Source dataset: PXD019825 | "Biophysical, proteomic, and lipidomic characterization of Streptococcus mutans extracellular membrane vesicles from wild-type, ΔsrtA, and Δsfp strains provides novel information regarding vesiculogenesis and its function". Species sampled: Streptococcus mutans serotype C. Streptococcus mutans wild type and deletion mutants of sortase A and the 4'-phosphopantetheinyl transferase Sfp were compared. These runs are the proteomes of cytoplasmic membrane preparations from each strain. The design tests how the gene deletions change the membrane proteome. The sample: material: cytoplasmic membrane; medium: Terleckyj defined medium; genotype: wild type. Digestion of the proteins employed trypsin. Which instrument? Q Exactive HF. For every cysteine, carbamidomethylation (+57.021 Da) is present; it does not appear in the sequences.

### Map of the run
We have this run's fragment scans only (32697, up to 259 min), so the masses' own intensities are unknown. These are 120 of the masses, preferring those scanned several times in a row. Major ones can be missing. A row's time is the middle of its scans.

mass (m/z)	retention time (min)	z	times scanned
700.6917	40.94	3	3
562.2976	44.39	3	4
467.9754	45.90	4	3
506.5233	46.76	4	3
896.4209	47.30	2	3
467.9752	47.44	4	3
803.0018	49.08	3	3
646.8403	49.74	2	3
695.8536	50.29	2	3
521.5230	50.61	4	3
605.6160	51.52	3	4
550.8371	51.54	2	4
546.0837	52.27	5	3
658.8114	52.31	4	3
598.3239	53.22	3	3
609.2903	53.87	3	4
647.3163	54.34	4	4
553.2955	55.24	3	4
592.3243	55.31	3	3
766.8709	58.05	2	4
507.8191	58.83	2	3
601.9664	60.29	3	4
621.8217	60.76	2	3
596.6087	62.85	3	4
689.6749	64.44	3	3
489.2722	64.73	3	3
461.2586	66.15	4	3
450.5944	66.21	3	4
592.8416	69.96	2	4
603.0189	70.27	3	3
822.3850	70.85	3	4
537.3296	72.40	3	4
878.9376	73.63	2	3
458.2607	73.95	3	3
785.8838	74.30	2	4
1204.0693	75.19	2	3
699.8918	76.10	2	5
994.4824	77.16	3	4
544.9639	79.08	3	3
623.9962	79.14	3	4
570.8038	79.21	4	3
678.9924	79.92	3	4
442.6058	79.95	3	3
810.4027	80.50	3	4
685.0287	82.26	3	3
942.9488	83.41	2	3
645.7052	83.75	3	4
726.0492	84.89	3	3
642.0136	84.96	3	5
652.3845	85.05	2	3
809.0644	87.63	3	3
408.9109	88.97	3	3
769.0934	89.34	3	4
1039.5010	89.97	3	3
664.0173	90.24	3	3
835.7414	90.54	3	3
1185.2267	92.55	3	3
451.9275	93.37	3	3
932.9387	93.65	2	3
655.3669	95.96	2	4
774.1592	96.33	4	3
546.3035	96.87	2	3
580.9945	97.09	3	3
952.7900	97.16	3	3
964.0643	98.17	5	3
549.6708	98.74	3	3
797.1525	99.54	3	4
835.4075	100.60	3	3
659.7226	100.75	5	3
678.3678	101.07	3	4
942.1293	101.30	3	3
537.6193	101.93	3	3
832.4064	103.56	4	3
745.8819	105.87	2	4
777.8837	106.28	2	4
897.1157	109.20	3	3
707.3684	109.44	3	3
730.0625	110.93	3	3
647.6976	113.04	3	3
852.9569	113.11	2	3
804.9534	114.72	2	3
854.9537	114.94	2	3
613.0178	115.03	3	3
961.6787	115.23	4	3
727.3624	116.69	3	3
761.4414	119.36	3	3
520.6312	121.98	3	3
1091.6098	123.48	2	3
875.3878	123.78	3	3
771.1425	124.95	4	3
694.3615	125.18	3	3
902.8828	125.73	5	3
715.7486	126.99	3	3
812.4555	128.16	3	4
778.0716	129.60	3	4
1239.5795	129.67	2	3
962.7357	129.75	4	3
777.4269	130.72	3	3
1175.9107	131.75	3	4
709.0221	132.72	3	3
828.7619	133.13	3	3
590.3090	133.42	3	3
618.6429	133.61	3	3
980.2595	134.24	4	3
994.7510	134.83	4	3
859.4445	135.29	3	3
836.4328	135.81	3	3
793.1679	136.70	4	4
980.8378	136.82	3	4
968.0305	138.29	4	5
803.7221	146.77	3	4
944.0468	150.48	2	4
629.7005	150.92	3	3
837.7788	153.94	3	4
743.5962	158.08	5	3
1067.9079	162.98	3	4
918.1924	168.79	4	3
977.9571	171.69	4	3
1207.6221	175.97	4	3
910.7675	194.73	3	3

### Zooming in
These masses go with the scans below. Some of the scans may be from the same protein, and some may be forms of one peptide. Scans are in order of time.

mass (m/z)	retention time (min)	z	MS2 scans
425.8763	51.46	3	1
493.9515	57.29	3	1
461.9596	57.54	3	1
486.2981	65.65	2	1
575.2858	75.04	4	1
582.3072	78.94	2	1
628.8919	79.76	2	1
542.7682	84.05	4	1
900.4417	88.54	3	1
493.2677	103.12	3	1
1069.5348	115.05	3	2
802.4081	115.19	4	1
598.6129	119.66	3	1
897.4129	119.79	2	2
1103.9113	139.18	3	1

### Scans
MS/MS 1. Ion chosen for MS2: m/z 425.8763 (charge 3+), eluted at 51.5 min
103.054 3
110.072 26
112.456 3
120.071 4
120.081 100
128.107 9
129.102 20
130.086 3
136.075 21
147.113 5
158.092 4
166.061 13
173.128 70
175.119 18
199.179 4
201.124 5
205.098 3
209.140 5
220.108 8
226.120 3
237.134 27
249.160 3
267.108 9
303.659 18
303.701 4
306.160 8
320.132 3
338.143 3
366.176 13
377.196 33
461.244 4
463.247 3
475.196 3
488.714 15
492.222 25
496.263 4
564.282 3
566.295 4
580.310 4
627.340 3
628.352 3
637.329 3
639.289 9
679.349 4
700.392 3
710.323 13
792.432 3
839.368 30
Interpreted peaks: 120.081 imm. F, 173.128 a2, 377.196 y3, 839.368 y7, 237.134 internal VH, 110.072 imm. H, 492.222 y4, 175.119 y1, 488.714 y8^2, 366.176 internal VHE, 710.323 y6, 267.108 internal HE, 639.289 y5, 306.160 y2, 209.140 internal VH-CO, 201.124 b2, 566.295 b5, 158.092 y1-NH3, 338.143 internal HEA, 637.329 b6, 475.196 y4-NH3
Sequences that fit:
1) SIVHEAFDAMR | 0.99

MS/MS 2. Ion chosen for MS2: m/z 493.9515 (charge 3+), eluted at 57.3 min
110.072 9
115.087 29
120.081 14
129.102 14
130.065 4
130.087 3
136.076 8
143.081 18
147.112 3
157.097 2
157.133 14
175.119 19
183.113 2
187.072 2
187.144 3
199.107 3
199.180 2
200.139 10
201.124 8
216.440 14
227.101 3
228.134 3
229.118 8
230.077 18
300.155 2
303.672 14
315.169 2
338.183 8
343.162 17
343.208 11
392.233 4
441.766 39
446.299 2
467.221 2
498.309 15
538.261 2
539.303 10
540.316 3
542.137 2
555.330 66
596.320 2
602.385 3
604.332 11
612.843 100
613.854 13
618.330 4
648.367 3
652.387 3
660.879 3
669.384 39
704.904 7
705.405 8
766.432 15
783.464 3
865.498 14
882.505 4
Interpreted peaks: 612.843 y11^2, 555.330 y10^2, 669.384 y12^2, 441.766 y8^2, 115.087 a2, 175.119 y1, 143.081 b2, 230.077 internal DN, 343.162 internal IDN, 766.432 y7-NH3, 498.309 y9^2, 865.498 y8-NH3, 343.208 y3, 604.332 y11-NH3^2, 200.139 internal NI-CO, 539.303 y5-NH3, 201.124 internal ID-CO, 229.118 internal ID, 705.405 y13^2 13C, 704.904 y13^2, 392.233 y7^2, 783.464 y7, 228.134 internal NI, 652.387 y6-NH3, 467.221 b5-H2O, 300.155 internal AID
Sequences that fit:
1) AAIDNIVNLGRPAR | 0.99

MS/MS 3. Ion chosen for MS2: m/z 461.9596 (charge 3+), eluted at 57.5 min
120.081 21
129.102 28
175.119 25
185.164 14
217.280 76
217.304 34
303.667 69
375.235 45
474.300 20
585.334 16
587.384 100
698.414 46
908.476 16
Interpreted peaks: 587.384 y5, 698.414 b6, 375.235 y3, 175.119 y1, 120.081 b2-H2O^2, 474.300 y4, 585.334 b5
Sequences that fit:
1) KQLTNLVLVVTR | 0.99

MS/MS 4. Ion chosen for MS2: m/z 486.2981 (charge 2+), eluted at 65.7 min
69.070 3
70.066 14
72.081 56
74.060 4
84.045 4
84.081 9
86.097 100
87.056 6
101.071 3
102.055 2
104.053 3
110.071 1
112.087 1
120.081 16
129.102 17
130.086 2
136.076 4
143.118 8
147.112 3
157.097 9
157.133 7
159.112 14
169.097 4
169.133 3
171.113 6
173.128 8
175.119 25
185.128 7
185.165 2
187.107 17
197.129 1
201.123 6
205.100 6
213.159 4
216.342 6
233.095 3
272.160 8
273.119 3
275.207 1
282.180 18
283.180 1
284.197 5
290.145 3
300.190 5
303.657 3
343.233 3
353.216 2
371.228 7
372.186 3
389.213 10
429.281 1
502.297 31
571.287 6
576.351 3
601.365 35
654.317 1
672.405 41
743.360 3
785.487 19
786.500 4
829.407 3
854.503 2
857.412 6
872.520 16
Interpreted peaks: 86.097 imm. L/I, 72.081 imm. V, 672.405 y6, 601.365 y5, 502.297 y4, 175.119 y1, 785.487 y7, 282.180 b3-H2O, 187.107 b2, 872.520 y8, 159.112 a2, 389.213 y3, 173.128 internal SL-CO, 143.118 internal AV-CO, 272.160 internal SLA, 371.228 b4, 157.133 internal LA-CO, 185.128 internal LA, 201.123 internal SL, 171.113 internal AV, 284.197 internal LAV, 300.190 b3, 213.159 internal VL, 169.097 b2-H2O, 273.119 y2-NH3, 343.233 a4, 290.145 y2, 372.186 y3-NH3, 353.216 b4-H2O, 185.165 internal VL-CO, 854.503 y8-H2O, 112.087 imm. R-NH3
Sequences that fit:
1) VSLAVLVDR | 0.99

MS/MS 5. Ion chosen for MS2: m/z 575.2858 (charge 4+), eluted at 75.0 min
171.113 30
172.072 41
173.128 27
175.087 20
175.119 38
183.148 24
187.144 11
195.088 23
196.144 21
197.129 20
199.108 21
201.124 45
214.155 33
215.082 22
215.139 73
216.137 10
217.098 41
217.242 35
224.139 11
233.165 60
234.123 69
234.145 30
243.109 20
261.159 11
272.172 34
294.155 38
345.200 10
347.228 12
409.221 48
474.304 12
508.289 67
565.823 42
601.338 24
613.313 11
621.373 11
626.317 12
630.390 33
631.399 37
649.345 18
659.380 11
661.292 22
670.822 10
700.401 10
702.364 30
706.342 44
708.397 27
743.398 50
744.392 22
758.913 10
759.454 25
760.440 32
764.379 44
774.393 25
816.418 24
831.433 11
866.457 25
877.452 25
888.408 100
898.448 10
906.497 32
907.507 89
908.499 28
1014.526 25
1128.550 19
Interpreted peaks: 234.123 a2, 764.379 y7, 234.145 y2, 702.364 y12^2, 1014.526 y9, 877.452 y8, 816.418 y14^2, 1128.550 y10, 649.345 y6, 347.228 y3, 758.913 y13^2, 216.137 y2-H2O
Sequences that fit:
1) NFGNAYDIFKNHIDNSTLSK | 0.99

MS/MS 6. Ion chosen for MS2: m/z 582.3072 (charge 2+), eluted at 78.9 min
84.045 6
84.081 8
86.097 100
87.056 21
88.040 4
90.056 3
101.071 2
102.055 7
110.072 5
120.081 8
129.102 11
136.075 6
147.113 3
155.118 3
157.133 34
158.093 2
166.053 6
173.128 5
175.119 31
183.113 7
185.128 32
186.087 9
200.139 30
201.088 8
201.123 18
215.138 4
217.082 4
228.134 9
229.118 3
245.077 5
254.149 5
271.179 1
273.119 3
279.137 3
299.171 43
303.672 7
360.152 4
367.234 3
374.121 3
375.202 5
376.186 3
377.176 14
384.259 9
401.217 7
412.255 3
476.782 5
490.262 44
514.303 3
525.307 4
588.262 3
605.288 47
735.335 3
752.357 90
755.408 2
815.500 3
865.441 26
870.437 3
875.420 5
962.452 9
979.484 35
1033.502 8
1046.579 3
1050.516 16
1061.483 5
Interpreted peaks: 86.097 imm. L/I, 752.357 y6, 605.288 y5, 490.262 y4, 299.171 b3, 979.484 y8, 157.133 a2, 185.128 b2, 175.119 y1, 200.139 internal NL-CO, 865.441 y7, 87.056 imm. N, 201.123 internal IS, 1050.516 y9, 377.176 y3, 384.259 a4, 962.452 y8-NH3, 228.134 internal NL, 186.087 internal AN, 1033.502 y9-NH3, 120.081 imm. F, 183.113 internal IS-H2O, 173.128 internal IS-CO, 375.202 internal NLF, 360.152 y3-NH3, 88.040 imm. D, 412.255 b4, 735.335 y6-NH3, 588.262 y5-NH3, 229.118 internal DI, 273.119 y2-NH3, 376.186 internal LFD, 158.093 y1-NH3, 271.179 a3
Sequences that fit:
1) LANLFDISDR | 0.99

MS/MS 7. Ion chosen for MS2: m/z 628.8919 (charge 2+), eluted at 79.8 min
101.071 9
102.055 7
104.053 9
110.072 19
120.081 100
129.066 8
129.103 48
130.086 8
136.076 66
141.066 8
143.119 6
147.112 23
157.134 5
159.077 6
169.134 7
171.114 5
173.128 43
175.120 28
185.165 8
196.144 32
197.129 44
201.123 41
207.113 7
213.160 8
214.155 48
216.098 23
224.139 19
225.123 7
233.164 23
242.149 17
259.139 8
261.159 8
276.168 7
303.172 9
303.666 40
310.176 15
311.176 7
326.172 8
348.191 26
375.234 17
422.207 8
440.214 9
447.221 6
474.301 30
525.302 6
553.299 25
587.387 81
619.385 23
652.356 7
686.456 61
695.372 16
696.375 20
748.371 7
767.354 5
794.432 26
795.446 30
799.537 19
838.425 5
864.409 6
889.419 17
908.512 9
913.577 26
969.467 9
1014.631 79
Interpreted peaks: 587.387 y5, 1014.631 y9, 686.456 y6, 214.155 a2, 474.301 y4, 175.120 y1, 913.577 y8, 553.299 b5-NH3, 619.385 prec-H2O^2, 224.139 b2-H2O, 799.537 y7, 375.234 y3, 242.149 b2, 101.071 a1, 440.214 b4-NH3, 259.139 y2-NH3, 326.172 b3-NH3, 652.356 b6-NH3, 276.168 y2, 225.123 b2-NH3
Sequences that fit:
1) QLTNLVLVVTR selected as M+1 | 0.99

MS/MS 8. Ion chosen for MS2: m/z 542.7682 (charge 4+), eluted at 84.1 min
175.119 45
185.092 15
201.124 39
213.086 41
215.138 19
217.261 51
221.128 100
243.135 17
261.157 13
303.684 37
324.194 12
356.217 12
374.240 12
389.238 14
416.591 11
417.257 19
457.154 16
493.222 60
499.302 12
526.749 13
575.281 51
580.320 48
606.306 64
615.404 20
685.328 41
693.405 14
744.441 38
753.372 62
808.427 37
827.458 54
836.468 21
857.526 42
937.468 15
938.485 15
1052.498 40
Interpreted peaks: 606.306 b5-H2O, 753.372 b6-H2O, 493.222 b4-H2O, 575.281 y9^2, 580.320 y4, 175.119 y1, 213.086 internal PD, 1052.498 y8, 808.427 y6, 215.138 a2, 417.257 y3, 243.135 b2, 457.154 internal PDED, 937.468 y7, 185.092 internal PD-CO, 693.405 y5, 526.749 y8^2
Sequences that fit:
1) EIMHLFFTPDEDLYNKR | 0.99

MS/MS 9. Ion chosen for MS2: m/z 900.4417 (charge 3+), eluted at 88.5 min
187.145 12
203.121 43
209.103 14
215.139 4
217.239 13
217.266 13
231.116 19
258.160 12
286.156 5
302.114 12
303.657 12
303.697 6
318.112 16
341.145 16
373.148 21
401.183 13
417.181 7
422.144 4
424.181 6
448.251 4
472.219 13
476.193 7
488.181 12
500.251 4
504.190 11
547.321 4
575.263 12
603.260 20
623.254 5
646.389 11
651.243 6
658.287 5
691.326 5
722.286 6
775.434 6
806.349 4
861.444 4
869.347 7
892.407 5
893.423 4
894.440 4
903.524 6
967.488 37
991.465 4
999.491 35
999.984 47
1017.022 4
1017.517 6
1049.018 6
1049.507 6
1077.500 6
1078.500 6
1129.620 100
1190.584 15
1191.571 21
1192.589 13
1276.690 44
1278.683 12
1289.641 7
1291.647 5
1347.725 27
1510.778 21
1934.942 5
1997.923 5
Interpreted peaks: 1190.584 y10, 209.103 b2, 1078.500 y9 13C, 1077.500 y9, 623.254 b6, 691.326 y5, 806.349 b8-NH3
Sequences that fit:
1) HAQDGNTVLFSTHVLSVAEQLCDR selected as M+2 | 0.85
2) other | 0.15

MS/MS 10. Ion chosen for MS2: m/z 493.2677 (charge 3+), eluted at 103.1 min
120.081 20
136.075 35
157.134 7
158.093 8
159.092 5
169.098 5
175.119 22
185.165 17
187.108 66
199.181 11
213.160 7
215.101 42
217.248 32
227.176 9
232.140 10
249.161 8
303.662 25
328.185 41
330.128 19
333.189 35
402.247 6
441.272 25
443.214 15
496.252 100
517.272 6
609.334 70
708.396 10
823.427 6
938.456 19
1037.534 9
Interpreted peaks: 496.252 y4, 609.334 y5, 187.108 a2, 215.101 b2, 328.185 b3, 333.189 y3, 136.075 imm. Y, 441.272 b4, 175.119 y1, 938.456 y8, 330.128 internal VDD, 185.165 internal VI-CO, 443.214 internal LVDD, 199.181 internal IL-CO, 232.140 y2, 708.396 y6, 227.176 internal IL, 1037.534 y9, 158.093 y1-NH3, 213.160 internal VI, 823.427 y7
Sequences that fit:
1) DVILVDDVLYTGR | 0.99

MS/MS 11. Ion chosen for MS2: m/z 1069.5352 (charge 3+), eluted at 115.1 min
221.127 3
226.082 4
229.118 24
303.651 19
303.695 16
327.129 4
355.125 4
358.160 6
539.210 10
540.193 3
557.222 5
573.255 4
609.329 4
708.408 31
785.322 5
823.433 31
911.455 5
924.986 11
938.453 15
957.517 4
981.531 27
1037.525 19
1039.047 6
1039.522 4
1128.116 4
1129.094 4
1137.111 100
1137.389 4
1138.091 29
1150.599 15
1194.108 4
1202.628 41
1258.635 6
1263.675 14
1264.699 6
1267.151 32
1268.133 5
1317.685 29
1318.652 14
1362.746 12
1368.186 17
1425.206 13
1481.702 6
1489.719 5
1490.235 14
Compared with scan 10, the neutral mass is about 1728.80 Da heavier. The peaks in common include that scan's y5, y6, y7, y8 and y9.
Interpreted peaks: 1137.111 y20^2, 1202.628 y21^2, 1267.151 y22^2, 708.408 y6, 823.433 y7, 1317.685 y23^2, 981.531 y17^2, 229.118 b2, 1037.525 y9, 1368.186 y24^2, 938.453 y8, 1150.599 y10, 1263.675 y11, 1425.206 y25^2, 1362.746 y12, 924.986 y16^2, 1039.047 y18^2, 358.160 b3, 1258.635 y22-NH3^2, 1489.719 y26^2, 785.322 b7-H2O, 1194.108 y21-NH3^2, 609.329 y5, 1128.116 y20-H2O^2, 573.255 b5
Sequences that fit:
1) VEENTTEMPVDITNRDVILVDDVLYTGR | 0.99

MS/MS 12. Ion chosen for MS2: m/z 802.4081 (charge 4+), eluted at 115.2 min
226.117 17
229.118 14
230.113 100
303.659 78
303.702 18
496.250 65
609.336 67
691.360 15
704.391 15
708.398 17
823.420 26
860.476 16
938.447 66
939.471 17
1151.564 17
Same neutral mass as scan 11, at another charge and at about the same time. Shared peaks include that scan's b2, y5, y6, y7 and y8.
Interpreted peaks: 609.336 y5, 938.447 y8, 496.250 y4, 823.420 y7, 708.398 y6, 691.360 y6-NH3, 229.118 b2
Sequences that fit:
1) VEENTTEMPVDITNRDVILVDDVLYTGR | 0.60
2) other | 0.40

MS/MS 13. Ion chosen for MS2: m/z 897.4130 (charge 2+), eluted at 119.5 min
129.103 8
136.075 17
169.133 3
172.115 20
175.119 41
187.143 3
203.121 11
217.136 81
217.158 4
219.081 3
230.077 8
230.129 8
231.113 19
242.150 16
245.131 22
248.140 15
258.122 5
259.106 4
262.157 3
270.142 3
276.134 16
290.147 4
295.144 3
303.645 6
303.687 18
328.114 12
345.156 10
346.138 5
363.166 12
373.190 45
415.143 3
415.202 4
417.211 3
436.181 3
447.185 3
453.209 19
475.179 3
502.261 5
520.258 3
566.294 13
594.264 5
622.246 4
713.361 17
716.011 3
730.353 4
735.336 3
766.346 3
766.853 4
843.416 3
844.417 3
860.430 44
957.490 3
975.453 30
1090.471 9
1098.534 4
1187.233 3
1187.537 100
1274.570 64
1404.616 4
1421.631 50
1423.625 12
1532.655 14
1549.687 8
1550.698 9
Interpreted peaks: 1187.537 y9, 217.136 a2, 1274.570 y10, 1421.631 y11, 373.190 b3, 860.430 y6, 175.119 y1, 975.453 y7, 245.131 b2, 453.209 y3, 136.075 imm. Y, 713.361 y5, 242.150 internal IQ, 276.134 internal QF, 248.140 internal QF-CO, 1532.655 y12-NH3, 566.294 y4, 363.166 internal QFS, 328.114 internal PDD, 345.156 internal QFS-H2O, 1090.471 y8, 1550.698 y12 13C, 1549.687 y12, 594.264 y9^2, 622.246 internal PDDFF, 1404.616 y11-NH3, 766.853 y12-H2O^2 13C, 290.147 y2, 475.179 internal PDDF, 735.336 internal PDDFFI, 415.143 internal SPDD, 295.144 internal FF, 447.185 internal FSPD, 520.258 b4, 766.346 y12-H2O^2, 436.181 y3-NH3
Sequences that fit:
1) MIQFSPDDFFIYDR | 0.99

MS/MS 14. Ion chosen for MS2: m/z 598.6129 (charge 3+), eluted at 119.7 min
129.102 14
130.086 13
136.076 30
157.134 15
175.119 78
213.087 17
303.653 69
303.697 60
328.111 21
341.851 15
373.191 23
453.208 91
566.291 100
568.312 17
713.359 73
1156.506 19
The same neutral mass as scan 13, in a different charge state and at about the same time. Recurring here: scan 13's b3, y1, y3, y4 and y5.
Interpreted peaks: 566.291 y4, 453.208 y3, 175.119 y1, 713.359 y5, 136.076 imm. Y, 373.191 b3, 328.111 internal PDD, 213.087 internal PD
Sequences that fit:
1) MIQFSPDDFFIYDR | 0.90

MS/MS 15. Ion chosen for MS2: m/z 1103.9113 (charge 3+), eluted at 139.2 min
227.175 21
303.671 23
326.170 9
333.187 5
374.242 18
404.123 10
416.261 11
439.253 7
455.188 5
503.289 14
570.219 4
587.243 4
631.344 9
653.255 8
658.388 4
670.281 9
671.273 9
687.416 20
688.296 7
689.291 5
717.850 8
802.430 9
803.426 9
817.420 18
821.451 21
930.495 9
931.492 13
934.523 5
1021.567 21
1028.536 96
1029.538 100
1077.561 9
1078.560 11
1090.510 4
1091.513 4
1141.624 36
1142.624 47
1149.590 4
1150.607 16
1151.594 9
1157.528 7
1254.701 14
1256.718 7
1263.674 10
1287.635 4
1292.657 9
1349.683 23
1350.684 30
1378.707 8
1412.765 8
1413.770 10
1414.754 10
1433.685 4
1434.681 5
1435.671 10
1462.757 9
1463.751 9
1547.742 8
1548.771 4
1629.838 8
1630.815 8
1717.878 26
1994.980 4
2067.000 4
Interpreted peaks: 1717.878 y15, 1021.567 y9, 227.175 b2, 821.451 y7, 374.242 b3, 1150.607 y10, 416.261 y4, 1413.770 b13-NH3 13C, 1378.707 y12, 1412.765 b13-NH3, 455.188 internal PNQD, 658.388 y6, 2067.000 y18
Sequences that fit:
1) LIFVGTLEELKAN[+0.9840]YPNQDLESIYLELAGR | 0.85
2) other | 0.15

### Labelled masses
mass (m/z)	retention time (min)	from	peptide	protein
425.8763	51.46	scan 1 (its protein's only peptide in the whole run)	SIVHEAFDAMR	PTS cellobiose transporter subunit IIA (A0AAX1K2M7) (rests on one peptide)
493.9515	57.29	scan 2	AAIDNIVNLGRPAR	pyrR
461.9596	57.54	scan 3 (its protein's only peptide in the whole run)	KQLTNLVLVVTR	Xaa-Pro dipeptidase (Q8DVJ1) (rests on one peptide)
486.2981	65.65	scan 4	VSLAVLVDR	pyrR
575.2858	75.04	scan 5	NFGNAYDIFKNHIDNSTLSK	Acetyltransferase (A0AAX1K1P1)
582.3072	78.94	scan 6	LANLFDISDR	ABC transporter ATP-binding protein (A0AAX1K418)
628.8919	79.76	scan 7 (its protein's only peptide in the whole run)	QLTNLVLVVTR selected as M+1	Xaa-Pro dipeptidase (Q8DVJ1) (rests on one peptide)
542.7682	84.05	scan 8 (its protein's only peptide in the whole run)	EIMHLFFTPDEDLYNKR	Oleate hydratase (A0AAX1K1C9) (rests on one peptide)
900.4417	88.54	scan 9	HAQDGNTVLFSTHVLSVAEQLCDR selected as M+2	ABC transporter ATP-binding protein (A0AAX1K418)
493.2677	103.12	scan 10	DVILVDDVLYTGR	pyrR
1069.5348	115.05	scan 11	VEENTTEMPVDITNRDVILVDDVLYTGR	pyrR
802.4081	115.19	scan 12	VEENTTEMPVDITNRDVILVDDVLYTGR (uncertain)	pyrR, if the peptide is right
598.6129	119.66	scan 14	MIQFSPDDFFIYDR	DUF4352 domain-containing protein (A0AAX1K3J3)
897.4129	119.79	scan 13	MIQFSPDDFFIYDR	DUF4352 domain-containing protein (A0AAX1K3J3)
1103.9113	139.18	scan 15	LIFVGTLEELKAN[+0.9840]YPNQDLESIYLELAGR	ABC transporter ATP-binding protein (A0AAX1K418)

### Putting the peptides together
- Scans 2, 4, 10 and 11: 4 peptides of Bifunctional protein PyrR (pyrR, Q8DUP7). These scans cover residues 77-104 and 108-130 of its 176 residues. Scan 12 may belong here too.
- Scans 3 and 7: 2 peptides of Xaa-Pro dipeptidase (SMU_497c, Q8DVJ1). These scans cover residues 87-98 of its 209 residues.
- Scans 6, 9 and 15: 3 peptides of ABC transporter ATP-binding protein (IGS65_003035, A0AAX1K418). These scans cover residues 116-125, 178-201 and 210-238 of its 248 residues.